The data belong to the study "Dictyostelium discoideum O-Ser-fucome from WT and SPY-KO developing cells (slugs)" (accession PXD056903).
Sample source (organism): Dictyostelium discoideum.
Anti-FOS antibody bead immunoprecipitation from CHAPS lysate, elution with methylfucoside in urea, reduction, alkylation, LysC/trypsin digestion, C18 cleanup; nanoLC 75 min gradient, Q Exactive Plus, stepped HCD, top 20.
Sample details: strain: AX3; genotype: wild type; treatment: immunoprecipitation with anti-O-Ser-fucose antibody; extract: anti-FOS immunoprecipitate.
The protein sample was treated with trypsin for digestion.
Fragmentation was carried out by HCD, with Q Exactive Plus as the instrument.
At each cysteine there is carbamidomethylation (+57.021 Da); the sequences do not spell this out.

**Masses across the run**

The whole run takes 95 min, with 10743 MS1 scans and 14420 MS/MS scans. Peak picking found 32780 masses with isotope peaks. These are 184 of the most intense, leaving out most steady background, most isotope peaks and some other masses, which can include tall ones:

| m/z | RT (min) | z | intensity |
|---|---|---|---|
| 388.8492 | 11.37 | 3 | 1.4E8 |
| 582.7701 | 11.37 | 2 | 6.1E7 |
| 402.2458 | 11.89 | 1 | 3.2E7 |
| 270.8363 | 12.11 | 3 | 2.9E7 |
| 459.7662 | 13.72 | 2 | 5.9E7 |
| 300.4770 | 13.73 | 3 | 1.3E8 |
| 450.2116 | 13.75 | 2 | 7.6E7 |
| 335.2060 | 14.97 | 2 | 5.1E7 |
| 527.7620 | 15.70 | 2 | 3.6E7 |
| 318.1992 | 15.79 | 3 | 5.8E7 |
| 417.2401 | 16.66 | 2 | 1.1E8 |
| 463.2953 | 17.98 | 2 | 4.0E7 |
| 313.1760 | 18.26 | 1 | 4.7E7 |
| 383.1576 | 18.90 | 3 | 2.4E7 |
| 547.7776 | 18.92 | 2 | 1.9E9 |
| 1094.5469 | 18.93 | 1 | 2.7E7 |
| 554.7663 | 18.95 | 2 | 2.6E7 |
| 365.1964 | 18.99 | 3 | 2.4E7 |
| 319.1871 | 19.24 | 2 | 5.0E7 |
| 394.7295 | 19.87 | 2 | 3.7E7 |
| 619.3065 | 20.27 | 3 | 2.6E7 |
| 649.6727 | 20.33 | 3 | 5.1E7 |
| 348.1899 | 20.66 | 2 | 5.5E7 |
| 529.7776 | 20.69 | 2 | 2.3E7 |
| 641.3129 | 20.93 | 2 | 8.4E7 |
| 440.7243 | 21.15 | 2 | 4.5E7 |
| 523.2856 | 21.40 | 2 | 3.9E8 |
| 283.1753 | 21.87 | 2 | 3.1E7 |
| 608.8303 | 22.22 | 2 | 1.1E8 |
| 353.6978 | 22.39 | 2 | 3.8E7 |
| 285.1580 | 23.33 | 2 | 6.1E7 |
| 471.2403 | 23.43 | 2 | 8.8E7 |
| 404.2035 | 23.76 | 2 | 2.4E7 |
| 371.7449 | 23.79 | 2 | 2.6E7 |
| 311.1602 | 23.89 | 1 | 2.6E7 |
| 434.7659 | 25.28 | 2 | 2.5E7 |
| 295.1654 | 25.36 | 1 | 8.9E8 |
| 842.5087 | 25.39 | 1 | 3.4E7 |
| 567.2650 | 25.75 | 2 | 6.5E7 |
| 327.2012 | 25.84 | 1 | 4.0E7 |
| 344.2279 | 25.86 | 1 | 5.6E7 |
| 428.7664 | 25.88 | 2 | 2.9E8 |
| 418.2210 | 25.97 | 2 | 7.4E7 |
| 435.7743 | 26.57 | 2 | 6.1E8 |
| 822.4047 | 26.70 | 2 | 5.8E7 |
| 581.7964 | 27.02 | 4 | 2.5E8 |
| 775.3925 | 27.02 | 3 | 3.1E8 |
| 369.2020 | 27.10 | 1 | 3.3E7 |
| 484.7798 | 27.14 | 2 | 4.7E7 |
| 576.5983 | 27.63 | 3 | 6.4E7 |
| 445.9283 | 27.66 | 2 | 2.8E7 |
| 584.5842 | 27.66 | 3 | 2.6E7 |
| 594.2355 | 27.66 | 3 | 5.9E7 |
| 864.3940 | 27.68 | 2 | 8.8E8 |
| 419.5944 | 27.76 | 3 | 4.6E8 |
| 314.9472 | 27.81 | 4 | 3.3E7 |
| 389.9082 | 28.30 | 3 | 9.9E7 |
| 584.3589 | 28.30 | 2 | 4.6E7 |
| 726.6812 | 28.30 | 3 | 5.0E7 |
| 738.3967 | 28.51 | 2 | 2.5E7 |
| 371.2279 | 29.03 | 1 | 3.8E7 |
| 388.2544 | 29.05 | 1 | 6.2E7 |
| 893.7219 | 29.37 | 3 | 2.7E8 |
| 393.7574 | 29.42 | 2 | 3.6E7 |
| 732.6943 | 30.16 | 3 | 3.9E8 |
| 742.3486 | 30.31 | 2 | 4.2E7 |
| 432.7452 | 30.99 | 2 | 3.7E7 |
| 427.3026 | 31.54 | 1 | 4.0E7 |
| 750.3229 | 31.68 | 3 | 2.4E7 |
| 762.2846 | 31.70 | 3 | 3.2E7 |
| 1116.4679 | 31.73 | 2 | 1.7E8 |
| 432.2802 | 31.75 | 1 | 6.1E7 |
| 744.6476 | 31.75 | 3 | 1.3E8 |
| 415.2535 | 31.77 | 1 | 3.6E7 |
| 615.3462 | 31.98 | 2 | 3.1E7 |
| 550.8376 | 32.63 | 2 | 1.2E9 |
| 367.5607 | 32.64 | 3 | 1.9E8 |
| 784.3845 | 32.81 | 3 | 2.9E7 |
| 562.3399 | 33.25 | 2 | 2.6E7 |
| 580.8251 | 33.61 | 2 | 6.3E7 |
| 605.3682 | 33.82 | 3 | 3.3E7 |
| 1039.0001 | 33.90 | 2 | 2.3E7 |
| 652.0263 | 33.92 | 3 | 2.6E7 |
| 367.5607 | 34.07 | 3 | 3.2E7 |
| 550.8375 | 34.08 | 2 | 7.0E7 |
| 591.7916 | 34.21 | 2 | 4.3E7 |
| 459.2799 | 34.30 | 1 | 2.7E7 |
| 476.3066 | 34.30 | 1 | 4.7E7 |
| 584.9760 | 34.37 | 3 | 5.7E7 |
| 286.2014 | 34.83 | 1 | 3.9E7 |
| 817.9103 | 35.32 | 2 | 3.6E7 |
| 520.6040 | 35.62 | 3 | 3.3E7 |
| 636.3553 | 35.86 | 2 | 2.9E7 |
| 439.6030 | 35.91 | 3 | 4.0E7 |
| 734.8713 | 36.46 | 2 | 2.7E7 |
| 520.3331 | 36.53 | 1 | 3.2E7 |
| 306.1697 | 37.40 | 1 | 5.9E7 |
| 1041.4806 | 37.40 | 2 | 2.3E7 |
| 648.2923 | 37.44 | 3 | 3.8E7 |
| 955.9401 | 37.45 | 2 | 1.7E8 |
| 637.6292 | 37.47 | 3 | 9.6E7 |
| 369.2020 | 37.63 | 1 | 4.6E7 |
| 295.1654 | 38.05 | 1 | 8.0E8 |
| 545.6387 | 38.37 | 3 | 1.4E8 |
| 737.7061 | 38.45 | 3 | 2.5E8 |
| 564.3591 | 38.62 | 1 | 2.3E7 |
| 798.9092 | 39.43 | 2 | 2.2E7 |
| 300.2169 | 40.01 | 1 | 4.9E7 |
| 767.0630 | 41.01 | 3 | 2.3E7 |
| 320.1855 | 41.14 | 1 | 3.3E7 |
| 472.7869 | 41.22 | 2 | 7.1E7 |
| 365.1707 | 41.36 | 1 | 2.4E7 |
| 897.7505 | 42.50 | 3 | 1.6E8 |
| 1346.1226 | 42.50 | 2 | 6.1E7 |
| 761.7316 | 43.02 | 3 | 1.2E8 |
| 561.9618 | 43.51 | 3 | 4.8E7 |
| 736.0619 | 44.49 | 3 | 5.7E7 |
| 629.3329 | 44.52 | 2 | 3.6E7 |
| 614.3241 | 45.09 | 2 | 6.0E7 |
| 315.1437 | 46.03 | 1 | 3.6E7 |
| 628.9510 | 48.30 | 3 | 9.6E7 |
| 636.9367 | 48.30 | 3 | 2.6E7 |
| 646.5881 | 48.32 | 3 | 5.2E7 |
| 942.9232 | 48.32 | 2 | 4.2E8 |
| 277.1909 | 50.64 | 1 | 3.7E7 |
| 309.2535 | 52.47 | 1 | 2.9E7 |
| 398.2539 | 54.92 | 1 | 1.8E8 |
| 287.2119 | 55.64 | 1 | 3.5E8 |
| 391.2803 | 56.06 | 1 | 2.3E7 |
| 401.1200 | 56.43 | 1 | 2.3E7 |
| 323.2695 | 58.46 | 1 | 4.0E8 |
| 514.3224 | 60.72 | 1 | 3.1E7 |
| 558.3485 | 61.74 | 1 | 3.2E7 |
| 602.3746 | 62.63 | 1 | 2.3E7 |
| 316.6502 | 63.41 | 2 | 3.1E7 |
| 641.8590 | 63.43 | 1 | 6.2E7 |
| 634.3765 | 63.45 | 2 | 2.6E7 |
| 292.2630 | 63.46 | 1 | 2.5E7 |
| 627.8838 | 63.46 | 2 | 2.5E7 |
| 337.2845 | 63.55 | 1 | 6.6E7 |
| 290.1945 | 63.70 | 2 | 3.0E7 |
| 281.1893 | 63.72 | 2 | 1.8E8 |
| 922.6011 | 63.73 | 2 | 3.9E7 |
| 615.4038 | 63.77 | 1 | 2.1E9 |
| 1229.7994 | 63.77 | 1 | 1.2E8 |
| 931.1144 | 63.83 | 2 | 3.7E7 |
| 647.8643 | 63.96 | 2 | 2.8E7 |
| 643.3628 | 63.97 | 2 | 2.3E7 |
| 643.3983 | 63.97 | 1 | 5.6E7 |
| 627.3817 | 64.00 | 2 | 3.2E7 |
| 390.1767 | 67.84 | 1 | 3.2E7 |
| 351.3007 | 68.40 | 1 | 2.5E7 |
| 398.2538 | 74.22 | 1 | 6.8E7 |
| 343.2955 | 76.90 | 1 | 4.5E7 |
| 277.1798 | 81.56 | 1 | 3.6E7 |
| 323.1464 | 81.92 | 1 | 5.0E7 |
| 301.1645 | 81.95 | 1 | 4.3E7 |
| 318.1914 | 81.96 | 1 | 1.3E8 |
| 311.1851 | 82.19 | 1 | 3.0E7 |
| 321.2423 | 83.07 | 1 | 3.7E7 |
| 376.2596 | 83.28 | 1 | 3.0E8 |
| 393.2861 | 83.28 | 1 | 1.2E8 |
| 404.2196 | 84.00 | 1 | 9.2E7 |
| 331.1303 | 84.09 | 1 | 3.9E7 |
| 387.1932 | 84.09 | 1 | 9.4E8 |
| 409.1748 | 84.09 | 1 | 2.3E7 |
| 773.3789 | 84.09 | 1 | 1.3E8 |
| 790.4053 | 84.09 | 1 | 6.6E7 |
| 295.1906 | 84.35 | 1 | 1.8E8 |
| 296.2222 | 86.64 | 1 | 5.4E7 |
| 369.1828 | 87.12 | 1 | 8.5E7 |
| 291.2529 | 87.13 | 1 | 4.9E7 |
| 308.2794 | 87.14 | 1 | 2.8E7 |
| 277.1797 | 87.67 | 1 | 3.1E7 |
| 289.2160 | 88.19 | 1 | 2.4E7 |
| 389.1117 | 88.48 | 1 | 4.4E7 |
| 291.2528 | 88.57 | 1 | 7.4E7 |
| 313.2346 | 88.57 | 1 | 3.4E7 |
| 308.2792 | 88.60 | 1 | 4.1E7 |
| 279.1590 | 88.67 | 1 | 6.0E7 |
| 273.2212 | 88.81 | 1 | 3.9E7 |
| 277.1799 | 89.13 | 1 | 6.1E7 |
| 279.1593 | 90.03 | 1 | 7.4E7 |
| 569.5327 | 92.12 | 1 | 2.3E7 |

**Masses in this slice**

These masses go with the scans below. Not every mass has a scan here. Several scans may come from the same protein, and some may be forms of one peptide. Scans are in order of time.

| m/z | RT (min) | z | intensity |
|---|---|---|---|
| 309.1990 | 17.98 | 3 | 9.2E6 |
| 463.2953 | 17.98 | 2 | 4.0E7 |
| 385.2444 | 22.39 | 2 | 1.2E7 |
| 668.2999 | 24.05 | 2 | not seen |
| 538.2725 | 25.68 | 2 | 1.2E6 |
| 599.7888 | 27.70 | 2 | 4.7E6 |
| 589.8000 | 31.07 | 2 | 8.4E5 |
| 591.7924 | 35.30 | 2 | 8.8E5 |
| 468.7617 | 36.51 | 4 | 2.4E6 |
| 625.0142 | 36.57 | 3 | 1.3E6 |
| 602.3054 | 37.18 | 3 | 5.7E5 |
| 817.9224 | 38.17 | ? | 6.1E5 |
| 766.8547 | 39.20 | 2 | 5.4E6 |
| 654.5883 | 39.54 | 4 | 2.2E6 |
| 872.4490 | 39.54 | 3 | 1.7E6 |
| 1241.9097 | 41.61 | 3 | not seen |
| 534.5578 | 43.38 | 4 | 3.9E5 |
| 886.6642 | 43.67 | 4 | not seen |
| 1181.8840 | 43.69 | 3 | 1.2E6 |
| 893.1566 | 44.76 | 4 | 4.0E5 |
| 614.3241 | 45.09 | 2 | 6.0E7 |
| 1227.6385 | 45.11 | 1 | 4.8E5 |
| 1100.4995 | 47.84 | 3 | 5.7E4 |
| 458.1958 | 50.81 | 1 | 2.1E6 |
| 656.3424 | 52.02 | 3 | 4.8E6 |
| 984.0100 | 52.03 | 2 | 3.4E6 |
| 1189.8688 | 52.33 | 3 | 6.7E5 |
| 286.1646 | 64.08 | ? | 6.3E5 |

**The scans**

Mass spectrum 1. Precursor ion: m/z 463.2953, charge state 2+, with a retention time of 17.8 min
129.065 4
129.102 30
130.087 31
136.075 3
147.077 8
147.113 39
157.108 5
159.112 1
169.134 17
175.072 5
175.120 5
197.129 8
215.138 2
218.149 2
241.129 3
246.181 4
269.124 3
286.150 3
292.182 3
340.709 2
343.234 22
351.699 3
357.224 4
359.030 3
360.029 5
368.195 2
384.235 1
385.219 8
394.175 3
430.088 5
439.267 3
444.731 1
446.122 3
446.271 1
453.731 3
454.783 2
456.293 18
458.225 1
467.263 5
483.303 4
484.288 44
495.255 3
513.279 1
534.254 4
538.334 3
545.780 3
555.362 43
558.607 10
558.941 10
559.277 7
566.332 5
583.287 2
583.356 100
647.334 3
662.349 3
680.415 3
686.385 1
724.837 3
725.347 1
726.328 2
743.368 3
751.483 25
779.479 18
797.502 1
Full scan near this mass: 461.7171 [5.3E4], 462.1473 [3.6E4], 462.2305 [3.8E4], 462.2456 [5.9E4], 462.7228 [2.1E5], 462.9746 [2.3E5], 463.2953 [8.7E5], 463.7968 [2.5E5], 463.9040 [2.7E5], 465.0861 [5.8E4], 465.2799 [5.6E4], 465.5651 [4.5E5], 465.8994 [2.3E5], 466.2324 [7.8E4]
Best candidate: REVVVPVK
Confidence in the match: very strong, 99%
Protein: Discoidin-1 subunit B/C (dscC-1, P02887) (or a close relative)
Labelled peaks:
129.102	y1-H2O
130.087	y1-NH3
147.113	y1
169.134	internal VP-CO
197.129	internal VP
246.181	y2
269.124	b2-NH3
286.150	b2
292.182	b5 2+
340.709	b6 2+
343.234	y3
357.224	a3
368.195	b3-NH3
385.219	b3
454.783	p-NH3 2+
456.293	a4
467.263	b4-NH3
484.288	b4
555.362	a5
566.332	b5-NH3
583.356	b5
680.415	b6
751.483	a7
779.479	b7
Likely interfering peptide: RLNETEISNDAK (3+, m/z 463.90): y2 218.149, b3 384.235, b4 513.279, y5 534.254, y6 647.334, b6 743.368

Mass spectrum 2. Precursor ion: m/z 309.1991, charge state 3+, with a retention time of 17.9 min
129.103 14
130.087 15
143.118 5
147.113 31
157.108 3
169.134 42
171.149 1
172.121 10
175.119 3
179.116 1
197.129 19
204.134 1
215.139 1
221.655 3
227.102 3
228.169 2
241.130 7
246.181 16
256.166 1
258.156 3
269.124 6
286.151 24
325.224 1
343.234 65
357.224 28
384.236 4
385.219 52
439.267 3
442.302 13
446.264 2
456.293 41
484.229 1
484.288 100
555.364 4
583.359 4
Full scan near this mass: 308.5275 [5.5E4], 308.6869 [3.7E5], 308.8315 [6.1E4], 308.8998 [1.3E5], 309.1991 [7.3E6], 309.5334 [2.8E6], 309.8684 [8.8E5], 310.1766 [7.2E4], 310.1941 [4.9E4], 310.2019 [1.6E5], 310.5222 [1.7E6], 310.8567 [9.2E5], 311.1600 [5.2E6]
The same neutral mass as scan 1, at another charge and at about the same time. The peaks in common include scan 1's b2, b3, b4, b5, y1, y2 and y3.
Best candidate: REVVVPVK
Confidence in the match: very strong, 99%
Protein: Discoidin-1 subunit B/C (dscC-1, P02887) (or a close relative)
Labelled peaks:
129.103	y1-H2O
130.087	y1-NH3
147.113	y1
169.134	internal VP-CO
172.121	y3 2+
197.129	internal VP
221.655	y4 2+
228.169	y2-H2O
246.181	y2
258.156	a2
269.124	b2-NH3
286.151	b2
325.224	y3-H2O
343.234	y3
357.224	a3
385.219	b3
442.302	y4
456.293	a4
484.288	b4
555.364	a5
583.359	b5

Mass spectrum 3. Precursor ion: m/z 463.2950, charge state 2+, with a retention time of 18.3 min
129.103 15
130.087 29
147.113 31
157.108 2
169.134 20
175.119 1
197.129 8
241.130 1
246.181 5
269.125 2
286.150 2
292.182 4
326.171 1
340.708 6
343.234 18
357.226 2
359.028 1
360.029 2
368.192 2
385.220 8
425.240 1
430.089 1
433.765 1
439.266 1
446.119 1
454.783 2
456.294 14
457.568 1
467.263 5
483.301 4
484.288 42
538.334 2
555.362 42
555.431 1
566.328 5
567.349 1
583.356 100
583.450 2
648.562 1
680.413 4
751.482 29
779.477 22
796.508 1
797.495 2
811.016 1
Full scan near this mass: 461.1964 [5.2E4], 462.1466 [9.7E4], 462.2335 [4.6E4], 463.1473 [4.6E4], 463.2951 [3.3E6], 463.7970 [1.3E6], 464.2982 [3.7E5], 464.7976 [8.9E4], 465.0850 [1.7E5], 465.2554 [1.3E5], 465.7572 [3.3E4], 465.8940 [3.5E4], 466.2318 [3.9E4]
Same neutral mass as scan 2, at another charge and at about the same time. The peaks in common include scan 2's b2, b3, b4, b5, y1, y2 and y3.
Best candidate: REVVVPVK
Confidence in the match: very strong, 99%
Protein: Discoidin-1 subunit B/C (dscC-1, P02887) (or a close relative)
Labelled peaks:
129.103	y1-H2O
130.087	y1-NH3
147.113	y1
169.134	internal VP-CO
197.129	internal VP
246.181	y2
269.125	b2-NH3
286.150	b2
292.182	b5 2+
340.708	b6 2+
343.234	y3
357.226	a3
368.192	b3-NH3
385.220	b3
454.783	p-NH3 2+
456.294	a4
467.263	b4-NH3
484.288	b4
555.362	a5
566.328	b5-NH3
583.356	b5
680.413	b6
751.482	a7
779.477	b7

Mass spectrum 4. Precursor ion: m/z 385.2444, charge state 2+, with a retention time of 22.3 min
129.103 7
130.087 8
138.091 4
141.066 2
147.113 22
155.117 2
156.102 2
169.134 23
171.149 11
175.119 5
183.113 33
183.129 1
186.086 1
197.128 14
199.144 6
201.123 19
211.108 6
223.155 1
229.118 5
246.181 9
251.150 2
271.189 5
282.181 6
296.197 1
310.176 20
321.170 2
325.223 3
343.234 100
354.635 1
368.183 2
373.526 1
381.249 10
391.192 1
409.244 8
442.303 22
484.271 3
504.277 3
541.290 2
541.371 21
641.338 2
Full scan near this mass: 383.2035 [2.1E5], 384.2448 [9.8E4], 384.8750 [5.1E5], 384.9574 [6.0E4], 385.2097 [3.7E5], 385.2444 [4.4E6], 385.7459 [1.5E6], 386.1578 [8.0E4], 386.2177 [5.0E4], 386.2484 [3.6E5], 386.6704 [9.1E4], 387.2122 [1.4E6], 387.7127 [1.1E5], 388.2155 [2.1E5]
Against scan 3, the neutral mass is about 156.10 Da lighter. Shared peaks include scan 3's y1, y2 and y3. Shifted by that mass: scan 3's b3 to 229.118 (b2 here).
Best candidate: EVVVPVK
Confidence in the match: very strong, 99%
Protein: Discoidin-1 subunit B/C (dscC-1, P02887) (or a close relative)
Labelled peaks:
129.103	y1-H2O
130.087	y1-NH3
147.113	y1
169.134	internal VP-CO
171.149	internal VV-CO
197.128	internal VP
199.144	internal VV
201.123	a2
211.108	b2-H2O
229.118	b2
246.181	y2
271.189	y5 2+
296.197	internal VVP
310.176	b3-H2O
325.223	y3-H2O
343.234	y3
409.244	b4-H2O
442.303	y4
541.371	y5

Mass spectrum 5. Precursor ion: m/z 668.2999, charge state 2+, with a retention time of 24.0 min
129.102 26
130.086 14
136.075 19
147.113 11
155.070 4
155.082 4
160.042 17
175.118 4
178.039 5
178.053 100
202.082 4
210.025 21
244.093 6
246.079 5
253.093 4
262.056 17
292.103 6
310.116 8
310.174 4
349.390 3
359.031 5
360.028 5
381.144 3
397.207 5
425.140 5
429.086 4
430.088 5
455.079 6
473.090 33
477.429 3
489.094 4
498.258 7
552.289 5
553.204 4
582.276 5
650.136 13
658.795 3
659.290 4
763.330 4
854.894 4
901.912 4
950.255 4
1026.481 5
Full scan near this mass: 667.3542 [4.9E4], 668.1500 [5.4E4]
Best candidate: GDHDQWVTSYK
Confidence in the match: very strong, 99%
Protein: Discoidin-1 subunit B/C (dscC-1, P02887) (or a close relative)
Labelled peaks:
129.102	y1-H2O
130.086	y1-NH3
136.075	imm Y
147.113	y1
292.103	b3-H2O
310.116	b3
310.174	y2
397.207	y3
425.140	b4
498.258	y4
553.204	b5
582.276	y9 2+
659.290	p-H2O 2+
1026.481	y8

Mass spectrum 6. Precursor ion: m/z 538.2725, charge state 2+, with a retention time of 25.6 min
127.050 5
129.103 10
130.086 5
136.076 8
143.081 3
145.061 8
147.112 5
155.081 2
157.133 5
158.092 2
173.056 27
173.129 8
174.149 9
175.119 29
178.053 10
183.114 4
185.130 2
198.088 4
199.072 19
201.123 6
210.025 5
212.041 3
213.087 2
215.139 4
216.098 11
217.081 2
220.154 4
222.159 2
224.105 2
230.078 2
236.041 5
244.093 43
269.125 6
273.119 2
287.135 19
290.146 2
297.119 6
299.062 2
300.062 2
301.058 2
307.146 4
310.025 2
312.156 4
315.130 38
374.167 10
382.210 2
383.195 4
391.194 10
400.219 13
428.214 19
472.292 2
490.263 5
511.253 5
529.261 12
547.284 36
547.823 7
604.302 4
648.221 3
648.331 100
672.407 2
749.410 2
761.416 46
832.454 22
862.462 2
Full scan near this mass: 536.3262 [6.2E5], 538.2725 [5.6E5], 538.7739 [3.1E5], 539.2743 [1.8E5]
Best candidate: N[Deamidated]GAAITGVTDR
Confidence in the match: very strong, 99%
Protein: Discoidin-1 subunit B/C (dscC-1, P02887) (or a close relative)
Labelled peaks:
143.081	internal AA
145.061	a2
157.133	internal AI-CO
158.092	y1-NH3
173.056	b2
173.129	internal VT-CO
175.119	y1
183.114	internal VT-H2O
185.130	internal AI
199.072	internal TD-H2O
201.123	internal VT
215.139	internal IT
216.098	a3
217.081	internal TD
244.093	b3
273.119	y2-NH3
287.135	a4
290.146	y2
297.119	b4-H2O
315.130	b4
374.167	y3-NH3
391.194	y3
400.219	a5
428.214	b5
490.263	y4
511.253	b6-H2O
529.261	b6
547.284	y5
648.331	y6
761.416	y7
832.454	y8

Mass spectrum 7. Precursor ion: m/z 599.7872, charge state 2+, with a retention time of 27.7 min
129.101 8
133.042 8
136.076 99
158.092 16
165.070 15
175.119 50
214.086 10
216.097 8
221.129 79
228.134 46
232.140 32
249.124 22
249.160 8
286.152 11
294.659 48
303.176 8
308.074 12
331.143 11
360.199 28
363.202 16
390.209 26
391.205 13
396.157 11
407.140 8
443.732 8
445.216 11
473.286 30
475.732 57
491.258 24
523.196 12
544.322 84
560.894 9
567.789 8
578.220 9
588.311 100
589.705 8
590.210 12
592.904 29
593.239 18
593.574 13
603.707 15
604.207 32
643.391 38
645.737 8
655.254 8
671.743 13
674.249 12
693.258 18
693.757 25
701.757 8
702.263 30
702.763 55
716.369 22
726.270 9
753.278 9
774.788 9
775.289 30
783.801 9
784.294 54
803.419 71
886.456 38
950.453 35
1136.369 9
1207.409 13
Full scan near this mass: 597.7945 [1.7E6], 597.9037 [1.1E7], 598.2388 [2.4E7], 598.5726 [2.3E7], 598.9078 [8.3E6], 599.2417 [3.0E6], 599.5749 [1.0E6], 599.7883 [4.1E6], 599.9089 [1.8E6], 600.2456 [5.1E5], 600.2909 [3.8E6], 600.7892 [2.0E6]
Best candidate: TFM[Oxidation]CVALQGR
Confidence in the match: very strong, 99%
Protein: Discoidin-1 subunit B/C (dscC-1, P02887) (or a close relative)
Labelled peaks:
133.042	imm C(cam)
158.092	y1-NH3
175.119	y1
221.129	a2
232.140	y2
249.124	b2
331.143	internal CVA
360.199	y3
396.157	b3
407.140	internal M[Oxidation]CV
443.732	y8-CH4SO 2+
473.286	y4
475.732	y8 2+
544.322	y5
567.789	p-CH4SO 2+
643.391	y6
655.254	b5
803.419	y7
886.456	y8-CH4SO
950.453	y8

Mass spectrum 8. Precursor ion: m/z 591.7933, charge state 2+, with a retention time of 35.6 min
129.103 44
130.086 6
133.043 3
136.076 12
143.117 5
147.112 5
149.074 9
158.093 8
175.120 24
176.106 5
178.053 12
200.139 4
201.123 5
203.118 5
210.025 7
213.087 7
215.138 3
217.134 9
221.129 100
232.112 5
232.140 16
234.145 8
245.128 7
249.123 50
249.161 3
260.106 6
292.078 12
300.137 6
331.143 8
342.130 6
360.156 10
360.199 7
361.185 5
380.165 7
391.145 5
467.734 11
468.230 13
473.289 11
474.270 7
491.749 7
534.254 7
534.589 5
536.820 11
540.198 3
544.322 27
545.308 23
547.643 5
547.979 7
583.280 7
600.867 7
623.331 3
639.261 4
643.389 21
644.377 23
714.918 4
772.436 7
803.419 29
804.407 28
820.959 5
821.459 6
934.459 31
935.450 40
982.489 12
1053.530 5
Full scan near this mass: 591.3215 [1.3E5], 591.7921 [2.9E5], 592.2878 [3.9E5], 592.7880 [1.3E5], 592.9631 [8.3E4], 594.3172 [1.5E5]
Relative to scan 7, the neutral mass is about 15.99 Da lighter. Recurring here: that scan's b2, y1, y2, y3, y4, y5, y6 and y7. Moved by the same mass, divided by the ion's charge: scan 7's b3 to 380.165, b5 to 639.261, y8 to 934.459, y8 2+ to 467.734.
Best candidate: TFMCVALQGR
Confidence in the match: very strong, 99%
Protein: Discoidin-1 subunit B/C (dscC-1, P02887) (or a close relative)
Labelled peaks:
133.043	imm C(cam)
158.093	y1-NH3
175.120	y1
221.129	a2
232.112	internal CV-CO
232.140	y2
249.123	b2
260.106	internal CV
292.078	internal MC
331.143	internal CVA
360.199	y3
380.165	b3
391.145	internal MCV
467.734	y8 2+
473.289	y4
540.198	b4
544.322	y5
583.280	p-NH3 2+
639.261	b5
643.389	y6
803.419	y7
934.459	y8

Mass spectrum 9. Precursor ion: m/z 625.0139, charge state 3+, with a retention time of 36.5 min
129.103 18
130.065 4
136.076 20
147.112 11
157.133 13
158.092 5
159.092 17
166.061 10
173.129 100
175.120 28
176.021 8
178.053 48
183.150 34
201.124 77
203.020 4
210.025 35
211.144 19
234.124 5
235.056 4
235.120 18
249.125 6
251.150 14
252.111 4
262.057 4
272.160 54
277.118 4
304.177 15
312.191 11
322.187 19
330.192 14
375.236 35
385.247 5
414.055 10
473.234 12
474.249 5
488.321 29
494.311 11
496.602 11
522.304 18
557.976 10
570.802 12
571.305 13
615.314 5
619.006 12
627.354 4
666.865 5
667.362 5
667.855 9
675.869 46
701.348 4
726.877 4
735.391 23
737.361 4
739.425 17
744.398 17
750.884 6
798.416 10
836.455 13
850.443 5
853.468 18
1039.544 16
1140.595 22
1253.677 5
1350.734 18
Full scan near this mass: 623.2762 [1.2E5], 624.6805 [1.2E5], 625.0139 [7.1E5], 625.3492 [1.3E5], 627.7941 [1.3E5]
Best candidate: SIAIHPLTWNNHISLR as its M+1 isotope
Confidence in the match: very strong, 99%
Protein: Discoidin-1 subunit B/C (dscC-1, P02887) (or a close relative)
Labelled peaks:
158.092	y1-NH3
159.092	imm W
173.129	a2
175.120	y1
183.150	internal PL-CO
201.124	b2
211.144	internal PL
235.120	internal HP
251.150	internal IH
252.111	internal NH
272.160	b3
312.191	internal PLT
322.187	internal AIH
375.236	y3
385.247	b4
488.321	y4
494.311	a5
522.304	b5
557.976	y14 3+
570.802	y9 2+
571.305	y9 2+ 13C
619.006	p-NH3 3+
666.865	y11-H2O 2+
667.362	y11-NH3 2+
675.869	y11 2+
735.391	y12-H2O 2+
739.425	y6
744.398	y12 2+
836.455	y14 2+
853.468	y7
1039.544	y8
1140.595	y9
1253.677	y10
1350.734	y11

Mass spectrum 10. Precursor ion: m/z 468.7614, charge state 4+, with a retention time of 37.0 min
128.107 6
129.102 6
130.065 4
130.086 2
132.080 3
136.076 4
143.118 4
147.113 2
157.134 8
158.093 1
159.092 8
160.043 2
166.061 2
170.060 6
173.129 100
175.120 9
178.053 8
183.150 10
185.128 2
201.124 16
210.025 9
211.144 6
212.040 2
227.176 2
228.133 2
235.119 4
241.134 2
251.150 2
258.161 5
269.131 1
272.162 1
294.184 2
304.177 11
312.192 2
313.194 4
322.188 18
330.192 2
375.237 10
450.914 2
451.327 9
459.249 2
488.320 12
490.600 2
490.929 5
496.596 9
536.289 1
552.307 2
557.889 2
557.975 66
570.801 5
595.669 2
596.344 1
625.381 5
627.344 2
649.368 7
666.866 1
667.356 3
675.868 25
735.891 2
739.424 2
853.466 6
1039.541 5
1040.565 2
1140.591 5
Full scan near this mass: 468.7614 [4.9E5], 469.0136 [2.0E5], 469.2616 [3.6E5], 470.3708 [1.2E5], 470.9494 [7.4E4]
Best candidate: SIAIHPLTWNNHISLR
Confidence in the match: very strong, 99%
Protein: Discoidin-1 subunit B/C (dscC-1, P02887) (or a close relative)
Labelled peaks:
157.134	internal IA-CO
158.093	y1-NH3
159.092	imm W
173.129	a2
175.120	y1
183.150	internal PL-CO
185.128	internal IA
201.124	b2
211.144	internal PL
235.119	internal HP
251.150	internal IH
272.162	b3
294.184	internal PLT-H2O
312.192	internal PLT
313.194	y5 2+
322.188	internal AIH
375.237	y3
450.914	y11 3+
488.320	y4
496.596	y12 3+
557.975	y14 3+
570.801	y9 2+
595.669	y15 3+
625.381	y5
627.344	y10 2+
666.866	y11-H2O 2+
667.356	y11-NH3 2+
675.868	y11 2+
735.891	y12-NH3 2+
739.424	y6
853.466	y7
1039.541	y8
1140.591	y9

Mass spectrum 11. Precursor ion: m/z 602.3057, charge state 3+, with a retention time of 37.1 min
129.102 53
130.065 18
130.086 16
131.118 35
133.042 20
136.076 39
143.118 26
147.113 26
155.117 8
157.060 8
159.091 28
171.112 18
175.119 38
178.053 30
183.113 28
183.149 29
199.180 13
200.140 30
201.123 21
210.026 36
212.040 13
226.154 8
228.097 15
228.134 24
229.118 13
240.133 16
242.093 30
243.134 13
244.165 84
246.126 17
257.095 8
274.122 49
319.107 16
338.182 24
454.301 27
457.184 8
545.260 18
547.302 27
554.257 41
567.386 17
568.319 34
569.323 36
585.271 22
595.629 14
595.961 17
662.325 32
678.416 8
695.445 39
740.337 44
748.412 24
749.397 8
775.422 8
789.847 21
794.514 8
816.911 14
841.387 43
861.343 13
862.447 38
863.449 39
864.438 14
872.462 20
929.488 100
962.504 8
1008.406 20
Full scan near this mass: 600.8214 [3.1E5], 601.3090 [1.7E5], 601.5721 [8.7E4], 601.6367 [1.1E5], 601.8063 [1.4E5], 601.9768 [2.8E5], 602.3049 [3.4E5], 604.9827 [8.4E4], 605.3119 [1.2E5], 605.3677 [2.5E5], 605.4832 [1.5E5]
Best candidate: IRYSLDNVTWSEYR as its M+3 isotope
Confidence in the match: very strong, 99%
Protein: Discoidin-1 subunit B/C (dscC-1, P02887) (or a close relative)
Labelled peaks:
136.076	imm Y
159.091	imm W
175.119	y1
338.182	y2
554.257	y4
585.271	y9 2+
595.629	p-NH3 3+
595.961	p-NH3 3+ 13C
740.337	y5
748.412	b6
841.387	y6
862.447	b7
863.449	b7 13C

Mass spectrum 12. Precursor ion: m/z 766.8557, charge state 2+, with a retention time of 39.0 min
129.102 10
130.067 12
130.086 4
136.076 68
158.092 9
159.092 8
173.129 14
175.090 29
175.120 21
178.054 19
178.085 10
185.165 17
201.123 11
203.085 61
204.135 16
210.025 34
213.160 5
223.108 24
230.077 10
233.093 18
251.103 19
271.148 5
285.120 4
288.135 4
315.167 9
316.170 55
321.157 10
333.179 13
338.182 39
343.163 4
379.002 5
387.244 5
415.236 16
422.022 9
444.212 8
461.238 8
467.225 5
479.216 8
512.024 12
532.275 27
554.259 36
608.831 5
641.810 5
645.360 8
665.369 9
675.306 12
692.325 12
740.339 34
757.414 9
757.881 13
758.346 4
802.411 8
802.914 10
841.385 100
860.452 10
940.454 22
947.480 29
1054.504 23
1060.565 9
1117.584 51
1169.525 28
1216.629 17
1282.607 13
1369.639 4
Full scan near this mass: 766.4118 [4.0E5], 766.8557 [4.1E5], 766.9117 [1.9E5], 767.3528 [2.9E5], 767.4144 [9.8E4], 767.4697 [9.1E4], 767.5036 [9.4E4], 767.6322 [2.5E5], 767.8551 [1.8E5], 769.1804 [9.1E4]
Best candidate: YSLDNVTWSEYR
Confidence in the match: very strong, 99%
Protein: Discoidin-1 subunit B/C (dscC-1, P02887) (or a close relative)
Labelled peaks:
136.076	imm Y
158.092	y1-NH3
159.092	imm W
173.129	internal SL-CO
175.120	y1
201.123	internal SL
223.108	a2
230.077	internal DN
233.093	b2-H2O
251.103	b2
288.135	internal TW
315.167	internal NVT
321.157	y2-NH3
338.182	y2
343.163	internal LDN
467.225	y3
479.216	b4
554.259	y4
641.810	y10 2+
675.306	b6-NH3
692.325	b6
740.339	y5
758.346	p-NH3 2+
841.385	y6
940.454	y7
1054.504	y8
1169.525	y9
1282.607	y10
1369.639	y11

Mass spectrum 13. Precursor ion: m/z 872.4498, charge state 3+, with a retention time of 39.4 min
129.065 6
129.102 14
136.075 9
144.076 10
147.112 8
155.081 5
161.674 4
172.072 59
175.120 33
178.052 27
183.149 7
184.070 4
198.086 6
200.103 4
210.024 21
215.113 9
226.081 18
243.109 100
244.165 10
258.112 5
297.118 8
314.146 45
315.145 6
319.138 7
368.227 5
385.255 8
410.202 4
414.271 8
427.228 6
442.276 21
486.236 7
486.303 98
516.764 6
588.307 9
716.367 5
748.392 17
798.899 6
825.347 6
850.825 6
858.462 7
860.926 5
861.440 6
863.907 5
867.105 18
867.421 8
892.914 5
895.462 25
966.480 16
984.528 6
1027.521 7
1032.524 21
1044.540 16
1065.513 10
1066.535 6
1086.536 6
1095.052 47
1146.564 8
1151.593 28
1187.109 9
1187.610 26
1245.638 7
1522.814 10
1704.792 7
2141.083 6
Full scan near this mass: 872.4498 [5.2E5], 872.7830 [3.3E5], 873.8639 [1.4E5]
Best candidate: NGAAITGVTDRNTVVNHFFDTPIR
Confidence in the match: very strong, 99%
Protein: Discoidin-1 subunit B/C (dscC-1, P02887) (or a close relative)
Labelled peaks:
129.065	internal GA
144.076	a2
172.072	b2
175.120	y1
200.103	internal GAA
215.113	a3
226.081	b3-NH3
243.109	b3
297.118	b4-NH3
314.146	b4
368.227	y3-NH3
385.255	y3
410.202	b5-NH3
427.228	b5
486.303	y4
516.764	y8 2+
748.392	y6
858.462	y14 2+
860.926	b17 2+
895.462	y7
966.480	y16 2+
1032.524	y8
1044.540	y18 2+
1065.513	b20 2+
1086.536	y19-NH3 2+
1095.052	y19 2+
1146.564	y9
1151.593	y20 2+
1187.109	y21 2+
1187.610	y21 2+ 13C
1245.638	y10

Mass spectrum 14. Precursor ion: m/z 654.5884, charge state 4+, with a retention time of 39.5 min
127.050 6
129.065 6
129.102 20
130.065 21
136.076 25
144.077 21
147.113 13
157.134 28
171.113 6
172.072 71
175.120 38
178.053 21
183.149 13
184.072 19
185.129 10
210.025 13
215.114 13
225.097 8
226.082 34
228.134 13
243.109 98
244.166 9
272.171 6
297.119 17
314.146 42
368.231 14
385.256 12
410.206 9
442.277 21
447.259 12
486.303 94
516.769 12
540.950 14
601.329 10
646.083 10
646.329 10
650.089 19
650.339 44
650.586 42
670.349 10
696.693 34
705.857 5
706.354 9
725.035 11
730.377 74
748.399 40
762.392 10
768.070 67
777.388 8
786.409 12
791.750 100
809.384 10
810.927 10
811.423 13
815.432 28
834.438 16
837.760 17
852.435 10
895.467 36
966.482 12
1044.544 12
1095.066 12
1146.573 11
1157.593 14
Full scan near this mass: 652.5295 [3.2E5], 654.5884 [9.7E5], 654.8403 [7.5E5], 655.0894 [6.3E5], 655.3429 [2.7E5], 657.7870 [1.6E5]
Same neutral mass as scan 13, at another charge and at about the same time. Shared peaks include that scan's y4, y6, y7, y8 2+, y9, y16 2+, y18 2+ and y19 2+.
Best candidate: NGAAITGVTDRNTVVNHFFDTPIR
Confidence in the match: very strong, 99%
Protein: Discoidin-1 subunit B/C (dscC-1, P02887) (or a close relative)
Labelled peaks:
129.065	internal GA
144.077	a2
157.134	internal AI-CO
172.072	b2
175.120	y1
185.129	internal AI
215.114	a3
225.097	b3-H2O
226.082	b3-NH3
243.109	b3
297.119	b4-NH3
314.146	b4
368.231	y3-NH3
385.256	y3
410.206	b5-NH3
486.303	y4
516.769	y8 2+
601.329	y5
650.089	p-H2O 4+
650.339	p-NH3 4+
650.586	p-NH3 4+ 13C
696.693	y18 3+
730.377	y19 3+
748.399	y6
768.070	y20 3+
791.750	y21 3+
815.432	y22 3+
834.438	y23 3+
852.435	b17-NH3 2+
895.467	y7
966.482	y16 2+
1044.544	y18 2+
1095.066	y19 2+
1146.573	y9

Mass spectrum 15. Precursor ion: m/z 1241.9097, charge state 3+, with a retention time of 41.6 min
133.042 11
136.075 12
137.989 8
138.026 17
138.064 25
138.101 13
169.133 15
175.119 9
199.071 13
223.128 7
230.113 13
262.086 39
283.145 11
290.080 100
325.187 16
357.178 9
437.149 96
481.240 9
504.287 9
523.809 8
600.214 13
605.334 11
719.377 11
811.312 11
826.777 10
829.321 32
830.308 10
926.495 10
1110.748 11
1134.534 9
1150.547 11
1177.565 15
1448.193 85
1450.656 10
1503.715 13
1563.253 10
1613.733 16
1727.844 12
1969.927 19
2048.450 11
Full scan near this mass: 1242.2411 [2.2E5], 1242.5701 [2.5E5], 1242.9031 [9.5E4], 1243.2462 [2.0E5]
Best candidate: CEFYTQPVQSSVTQVGADIYTGDNCALNTGSGKR
Confidence in the match: strong, 90%
Protein: Discoidin-1 subunit B/C (dscC-1, P02887) (or a close relative)
Labelled peaks:
133.042	a1
136.075	imm Y
175.119	y1
230.113	internal TQ
262.086	a2
290.080	b2
325.187	internal QPV
357.178	internal GADI
437.149	b3
504.287	y5
600.214	b4
605.334	y6
719.377	y7
811.312	b6-H2O
829.321	b6
1177.565	y11
1448.193	y28 2+
1450.656	y14
1503.715	y29-NH3 2+
1613.733	y15
1969.927	y19

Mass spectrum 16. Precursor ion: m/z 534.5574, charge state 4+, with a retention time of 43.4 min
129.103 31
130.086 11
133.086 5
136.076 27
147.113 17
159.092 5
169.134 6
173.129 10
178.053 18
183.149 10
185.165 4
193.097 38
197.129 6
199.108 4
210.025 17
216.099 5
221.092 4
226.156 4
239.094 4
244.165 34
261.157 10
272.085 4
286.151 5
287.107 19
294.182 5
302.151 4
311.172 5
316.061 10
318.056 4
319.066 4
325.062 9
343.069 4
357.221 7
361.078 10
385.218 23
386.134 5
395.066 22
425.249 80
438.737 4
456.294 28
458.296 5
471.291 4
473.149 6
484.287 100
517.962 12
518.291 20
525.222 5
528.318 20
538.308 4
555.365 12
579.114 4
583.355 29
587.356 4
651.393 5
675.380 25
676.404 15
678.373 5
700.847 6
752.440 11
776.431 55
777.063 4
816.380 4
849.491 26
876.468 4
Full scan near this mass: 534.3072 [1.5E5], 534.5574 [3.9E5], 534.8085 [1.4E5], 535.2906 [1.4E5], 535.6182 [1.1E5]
Best candidate: REVVVPVKFQFEFATLPK as its M+1 isotope
Confidence in the match: very strong, 99%
Protein: Discoidin-1 subunit B/C (dscC-1, P02887) (or a close relative)
Labelled peaks:
129.103	y1-H2O
130.086	y1-NH3
147.113	y1
226.156	y2-H2O
244.165	y2
286.151	b2
357.221	a3
385.218	b3
456.294	a4
458.296	y4
484.287	b4
517.962	y13 3+
555.365	a5
583.355	b5
676.404	y6
678.373	y11 2+
776.431	y13 2+

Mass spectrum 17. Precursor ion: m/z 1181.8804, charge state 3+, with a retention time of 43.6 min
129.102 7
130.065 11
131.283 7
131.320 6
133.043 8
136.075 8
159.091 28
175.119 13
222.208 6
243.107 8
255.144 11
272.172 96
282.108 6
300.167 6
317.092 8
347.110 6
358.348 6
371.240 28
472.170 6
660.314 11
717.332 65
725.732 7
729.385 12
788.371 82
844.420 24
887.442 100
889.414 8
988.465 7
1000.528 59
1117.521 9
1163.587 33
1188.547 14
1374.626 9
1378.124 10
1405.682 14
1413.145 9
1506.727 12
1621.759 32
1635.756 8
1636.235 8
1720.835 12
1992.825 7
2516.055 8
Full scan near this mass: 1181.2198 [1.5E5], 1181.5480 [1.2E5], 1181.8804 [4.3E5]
Best candidate: NKGTNTIDGSEAWCSSIVDTNQYIVAGCEVPR as its M+2 isotope
Confidence in the match: very strong, 99%
Protein: Discoidin-1 subunit B/C (dscC-1, P02887) (or a close relative)
Labelled peaks:
133.043	imm C(cam)
136.075	imm Y
159.091	imm W
175.119	y1
243.107	internal NQ
255.144	y2-NH3
272.172	y2
300.167	b3
371.240	y3
660.314	y5
717.332	y6
729.385	b7
788.371	y7
844.420	b8
887.442	y8
988.465	b10
1000.528	y9
1117.521	b11
1163.587	y10
1188.547	b12
1374.626	b13
1405.682	y12
1413.145	b26 2+
1506.727	y13
1621.759	y14
1635.756	b30 2+
1720.835	y15

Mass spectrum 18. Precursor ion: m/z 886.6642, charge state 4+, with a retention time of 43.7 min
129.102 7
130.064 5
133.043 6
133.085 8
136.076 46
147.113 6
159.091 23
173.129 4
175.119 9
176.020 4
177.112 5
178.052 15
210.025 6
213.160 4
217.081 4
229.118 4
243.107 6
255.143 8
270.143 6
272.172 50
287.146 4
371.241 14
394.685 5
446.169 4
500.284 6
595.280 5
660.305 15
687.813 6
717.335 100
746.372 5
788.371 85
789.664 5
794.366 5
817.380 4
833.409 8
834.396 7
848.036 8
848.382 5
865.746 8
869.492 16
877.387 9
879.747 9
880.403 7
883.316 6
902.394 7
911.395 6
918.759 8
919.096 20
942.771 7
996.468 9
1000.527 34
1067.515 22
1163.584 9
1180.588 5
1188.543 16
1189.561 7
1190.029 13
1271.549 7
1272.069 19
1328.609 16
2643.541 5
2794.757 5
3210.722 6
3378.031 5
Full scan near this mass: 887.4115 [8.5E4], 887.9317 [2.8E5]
Best candidate: NKGTNTIDGSEAWCSSIVDTNQYIVAGCEVPR as its M+2 isotope
Confidence in the match: strong, 90%
Protein: Discoidin-1 subunit B/C (dscC-1, P02887) (or a close relative)
Labelled peaks:
133.043	imm C(cam)
136.076	imm Y
159.091	imm W
175.119	y1
213.160	internal IV
217.081	internal SE
229.118	internal ID
243.107	internal NQ
255.143	y2-NH3
272.172	y2
371.241	y3
394.685	y7 2+
446.169	internal GCEV
500.284	y4
660.305	y5
687.813	b13 2+
717.335	y6
788.371	y7
902.394	b17-H2O 2+
911.395	b17 2+
1000.527	y9
1163.584	y10
1188.543	b12
1190.029	b22 2+
1271.549	b23 2+

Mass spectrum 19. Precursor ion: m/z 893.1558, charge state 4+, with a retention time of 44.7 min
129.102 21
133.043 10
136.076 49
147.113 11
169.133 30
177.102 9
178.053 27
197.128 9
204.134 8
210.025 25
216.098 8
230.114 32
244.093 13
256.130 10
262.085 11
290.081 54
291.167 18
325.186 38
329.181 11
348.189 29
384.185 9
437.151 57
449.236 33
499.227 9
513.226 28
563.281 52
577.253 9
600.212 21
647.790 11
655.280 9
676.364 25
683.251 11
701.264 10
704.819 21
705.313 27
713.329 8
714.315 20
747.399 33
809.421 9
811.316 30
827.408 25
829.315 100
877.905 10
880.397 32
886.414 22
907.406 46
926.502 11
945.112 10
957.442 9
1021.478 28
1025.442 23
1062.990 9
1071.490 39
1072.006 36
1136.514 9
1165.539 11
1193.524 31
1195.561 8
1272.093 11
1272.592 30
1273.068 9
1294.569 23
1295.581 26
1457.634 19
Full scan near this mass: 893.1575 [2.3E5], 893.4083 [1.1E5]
Best candidate: CEFYTQPVQSSVTQVGADIYTGDNCALNTGSGK as its M+2 isotope
Confidence in the match: very strong, 99%
Protein: Discoidin-1 subunit B/C (dscC-1, P02887) (or a close relative)
Labelled peaks:
129.102	y1-H2O
133.043	a1
136.076	imm Y
147.113	y1
169.133	internal PV-CO
197.128	internal PV
204.134	y2
216.098	internal QS
230.114	internal TQ
244.093	internal GAD
262.085	a2
290.081	b2
291.167	y3
325.186	internal QPV
329.181	internal VTQ
348.189	y4
437.151	b3
449.236	y5
563.281	y6
600.212	b4
647.790	y13 2+
676.364	y7
683.251	b5-H2O
701.264	b5
747.399	y8
811.316	b6-H2O
829.315	b6
907.406	y18 2+
1021.478	y10
1025.442	b8
1062.990	y21-NH3 2+
1071.490	y21 2+
1136.514	y11
1193.524	y12
1272.093	y25 2+
1272.592	y25 2+ 13C
1294.569	y13
1295.581	y13 13C
1457.634	y14

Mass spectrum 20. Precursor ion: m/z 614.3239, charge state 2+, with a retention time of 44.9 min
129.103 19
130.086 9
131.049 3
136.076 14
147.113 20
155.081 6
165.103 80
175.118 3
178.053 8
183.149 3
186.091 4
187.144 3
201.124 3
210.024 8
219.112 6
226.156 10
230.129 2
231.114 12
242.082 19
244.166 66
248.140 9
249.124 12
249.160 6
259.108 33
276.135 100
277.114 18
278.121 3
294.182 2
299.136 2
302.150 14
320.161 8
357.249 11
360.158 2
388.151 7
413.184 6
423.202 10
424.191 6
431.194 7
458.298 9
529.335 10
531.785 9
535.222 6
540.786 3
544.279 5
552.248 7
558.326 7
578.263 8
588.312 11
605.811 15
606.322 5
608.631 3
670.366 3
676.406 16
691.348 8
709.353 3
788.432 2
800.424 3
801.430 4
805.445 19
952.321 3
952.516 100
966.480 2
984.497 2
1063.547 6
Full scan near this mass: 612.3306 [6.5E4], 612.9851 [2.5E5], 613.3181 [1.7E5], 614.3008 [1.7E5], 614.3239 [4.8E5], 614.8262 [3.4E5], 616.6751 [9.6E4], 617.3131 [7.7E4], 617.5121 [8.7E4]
Best candidate: FQFEFATLPK
Confidence in the match: very strong, 99%
Protein: Discoidin-1 subunit B/C (dscC-1, P02887) (or a close relative)
Labelled peaks:
129.103	y1-H2O
130.086	y1-NH3
147.113	y1
219.112	internal FA
226.156	y2-H2O
244.166	y2
248.140	a2
259.108	b2-NH3
276.135	b2
302.150	internal FAT-H2O
320.161	internal FAT
357.249	y3
423.202	b3
458.298	y4
529.335	y5
531.785	y9-H2O 2+
535.222	b4-NH3
540.786	y9 2+
552.248	b4
605.811	p-NH3 2+
676.406	y6
805.445	y7
952.516	y8
966.480	b8-H2O
984.497	b8
1063.547	y9-NH3

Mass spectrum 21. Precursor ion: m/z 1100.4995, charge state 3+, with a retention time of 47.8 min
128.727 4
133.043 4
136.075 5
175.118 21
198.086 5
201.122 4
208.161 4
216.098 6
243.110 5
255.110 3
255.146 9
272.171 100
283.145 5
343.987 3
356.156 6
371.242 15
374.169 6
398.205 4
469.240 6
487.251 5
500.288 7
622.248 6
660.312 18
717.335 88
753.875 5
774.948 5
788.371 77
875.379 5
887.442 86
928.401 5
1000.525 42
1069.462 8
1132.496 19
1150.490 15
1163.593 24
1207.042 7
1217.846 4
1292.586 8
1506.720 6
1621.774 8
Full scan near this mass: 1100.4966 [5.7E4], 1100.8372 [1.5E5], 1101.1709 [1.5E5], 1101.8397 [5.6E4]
Best candidate: GTNTIDGSEAWCSSIVDTNQYIVAGCEVPR
Confidence in the match: very strong, 99%
Protein: Discoidin-1 subunit B/C (dscC-1, P02887) (or a close relative)
Labelled peaks:
133.043	imm C(cam)
136.075	imm Y
175.118	y1
198.086	internal TN-H2O
201.122	internal SI
216.098	internal TN
243.110	internal NQ
255.110	b3-H2O
255.146	y2-NH3
272.171	y2
356.156	b4-H2O
371.242	y3
374.169	b4
469.240	b5-H2O
487.251	b5
500.288	y4
660.312	y5
717.335	y6
753.875	y13 2+
788.371	y7
875.379	b9
887.442	y8
928.401	b10-H2O
1000.525	y9
1132.496	b11
1163.593	y10
1506.720	y13
1621.774	y14

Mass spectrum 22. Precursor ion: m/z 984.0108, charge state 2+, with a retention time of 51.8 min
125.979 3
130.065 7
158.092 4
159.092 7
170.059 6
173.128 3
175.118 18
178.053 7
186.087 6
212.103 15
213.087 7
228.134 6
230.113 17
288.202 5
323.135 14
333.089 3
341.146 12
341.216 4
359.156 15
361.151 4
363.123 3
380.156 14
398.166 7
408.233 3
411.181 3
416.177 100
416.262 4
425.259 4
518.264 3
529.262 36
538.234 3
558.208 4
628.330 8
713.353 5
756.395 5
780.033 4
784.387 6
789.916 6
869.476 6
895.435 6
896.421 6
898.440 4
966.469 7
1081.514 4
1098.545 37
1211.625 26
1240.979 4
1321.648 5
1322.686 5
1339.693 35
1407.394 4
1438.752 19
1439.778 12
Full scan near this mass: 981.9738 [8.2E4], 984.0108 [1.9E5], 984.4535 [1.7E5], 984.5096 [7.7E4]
Best candidate: [Acetyl]-STQGLVQLISNAQCHLR
Confidence in the match: very strong, 99%
Protein: Discoidin-1 subunit B/C (dscC-1, P02887)
Labelled peaks:
158.092	y1-NH3
175.118	y1
186.087	internal QG
212.103	internal TQ-H2O
213.087	b2-H2O
228.134	internal VQ
230.113	internal TQ
288.202	y2
341.146	b3-H2O
341.216	internal LVQ
359.156	b3
398.166	b4-H2O
408.233	y3-NH3
411.181	internal CHL
416.177	b4
425.259	y3
529.262	b5
628.330	b6
713.353	y5
756.395	b7
784.387	y6
869.476	b8
898.440	y7
1081.514	y9-NH3
1098.545	y9
1211.625	y10
1322.686	y11-NH3
1339.693	y11
1438.752	y12

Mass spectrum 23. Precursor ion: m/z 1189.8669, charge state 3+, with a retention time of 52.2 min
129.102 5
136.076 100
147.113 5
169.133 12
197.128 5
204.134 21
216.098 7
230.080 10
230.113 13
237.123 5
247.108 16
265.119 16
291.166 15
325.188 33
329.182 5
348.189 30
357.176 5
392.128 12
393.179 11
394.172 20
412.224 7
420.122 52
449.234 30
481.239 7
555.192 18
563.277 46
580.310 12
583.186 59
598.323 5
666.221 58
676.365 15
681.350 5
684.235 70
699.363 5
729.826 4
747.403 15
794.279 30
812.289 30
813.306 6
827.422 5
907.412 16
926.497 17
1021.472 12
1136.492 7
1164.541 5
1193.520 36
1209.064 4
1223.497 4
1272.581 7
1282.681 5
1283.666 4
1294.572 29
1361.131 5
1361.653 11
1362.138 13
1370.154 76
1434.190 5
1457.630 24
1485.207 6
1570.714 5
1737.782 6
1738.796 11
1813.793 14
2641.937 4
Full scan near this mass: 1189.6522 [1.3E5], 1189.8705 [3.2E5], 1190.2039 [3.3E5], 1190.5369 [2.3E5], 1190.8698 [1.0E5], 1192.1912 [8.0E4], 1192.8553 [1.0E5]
Compared with scan 15, this peptide measures about 156.13 Da lighter. Shifted by that mass, divided by the ion's charge: that scan's y15 to 1457.630 (y14 here), y19 to 1813.793 (y18 here), y28 2+ to 1370.154 (y27 2+ here).
Best candidate: CEFYTQPVQSSVTQVGADIYTGDNCALNTGSGK
Confidence in the match: very strong, 99%
Protein: Discoidin-1 subunit B/C (dscC-1, P02887) (or a close relative)
Labelled peaks:
129.102	y1-H2O
136.076	imm Y
147.113	y1
169.133	internal PV-CO
197.128	internal PV
204.134	y2
216.098	internal QS
230.113	internal TQ
237.123	internal YT-CO
247.108	internal YT-H2O
265.119	internal YT
291.166	y3
325.188	internal QPV
329.182	internal VTQ
348.189	y4
357.176	internal GADI
393.179	internal YTQ
449.234	y5
563.277	y6
598.323	internal PVQSSV
676.365	y7
747.403	y8
812.289	b6-NH3
907.412	y18 2+
1021.472	y10
1136.492	y11
1164.541	y23 2+
1193.520	y12
1223.497	b10-NH3
1294.572	y13
1361.131	y27-H2O 2+
1370.154	y27 2+
1434.190	y28 2+
1457.630	y14
1570.714	y15
1737.782	b15-NH3
1738.796	b15-NH3 13C
1813.793	y18

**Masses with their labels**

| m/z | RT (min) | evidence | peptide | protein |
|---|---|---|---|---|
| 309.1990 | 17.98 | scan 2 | REVVVPVK | dscC-1 (or a close relative) |
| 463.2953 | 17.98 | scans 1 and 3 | REVVVPVK | dscC-1 (or a close relative) |
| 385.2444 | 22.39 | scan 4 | EVVVPVK | dscC-1 (or a close relative) |
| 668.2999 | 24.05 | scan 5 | GDHDQWVTSYK | dscC-1 (or a close relative) |
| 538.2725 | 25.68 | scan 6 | N[Deamidated]GAAITGVTDR | dscC-1 (or a close relative) |
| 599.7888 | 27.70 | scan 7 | TFM[Oxidation]CVALQGR | dscC-1 (or a close relative) |
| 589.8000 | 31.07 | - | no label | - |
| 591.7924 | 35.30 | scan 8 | TFMCVALQGR | dscC-1 (or a close relative) |
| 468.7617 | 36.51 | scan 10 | SIAIHPLTWNNHISLR | dscC-1 (or a close relative) |
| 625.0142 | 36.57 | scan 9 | SIAIHPLTWNNHISLR as its M+1 isotope | dscC-1 (or a close relative) |
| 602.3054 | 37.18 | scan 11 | IRYSLDNVTWSEYR as its M+3 isotope | dscC-1 (or a close relative) |
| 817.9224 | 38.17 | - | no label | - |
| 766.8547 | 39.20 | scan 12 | YSLDNVTWSEYR | dscC-1 (or a close relative) |
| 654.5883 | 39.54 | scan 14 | NGAAITGVTDRNTVVNHFFDTPIR | dscC-1 (or a close relative) |
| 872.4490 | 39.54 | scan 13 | NGAAITGVTDRNTVVNHFFDTPIR | dscC-1 (or a close relative) |
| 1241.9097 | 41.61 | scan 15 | CEFYTQPVQSSVTQVGADIYTGDNCALNTGSGKR | dscC-1 (or a close relative) |
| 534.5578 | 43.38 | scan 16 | REVVVPVKFQFEFATLPK as its M+1 isotope | dscC-1 (or a close relative) |
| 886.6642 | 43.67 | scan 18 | NKGTNTIDGSEAWCSSIVDTNQYIVAGCEVPR as its M+2 isotope | dscC-1 (or a close relative) |
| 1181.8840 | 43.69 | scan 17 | NKGTNTIDGSEAWCSSIVDTNQYIVAGCEVPR as its M+2 isotope | dscC-1 (or a close relative) |
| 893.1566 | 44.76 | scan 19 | CEFYTQPVQSSVTQVGADIYTGDNCALNTGSGK as its M+2 isotope | dscC-1 (or a close relative) |
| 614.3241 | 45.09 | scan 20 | FQFEFATLPK | dscC-1 (or a close relative) |
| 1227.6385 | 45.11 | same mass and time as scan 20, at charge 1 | FQFEFATLPK | dscC-1 (or a close relative) |
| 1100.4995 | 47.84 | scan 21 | GTNTIDGSEAWCSSIVDTNQYIVAGCEVPR | dscC-1 (or a close relative) |
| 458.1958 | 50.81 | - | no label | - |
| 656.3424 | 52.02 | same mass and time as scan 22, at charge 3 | [Acetyl]-STQGLVQLISNAQCHLR | dscC-1 |
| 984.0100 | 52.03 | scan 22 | [Acetyl]-STQGLVQLISNAQCHLR | dscC-1 |
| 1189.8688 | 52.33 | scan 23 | CEFYTQPVQSSVTQVGADIYTGDNCALNTGSGK | dscC-1 (or a close relative) |
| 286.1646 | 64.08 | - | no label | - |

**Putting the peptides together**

- Scans 1, 2, 3, 4, 5, 6, 7, 8, 9, 10, 11, 12, 13, 14, 15, 16, 17, 18, 19, 20, 21, 22 and 23: 16 peptides of Discoidin-1 subunit B/C (dscC-1, P02887). These scans cover residues 2-18, 38-128 and 131-197 of its 253 residues. 15 of the peptides could also come from a close relative.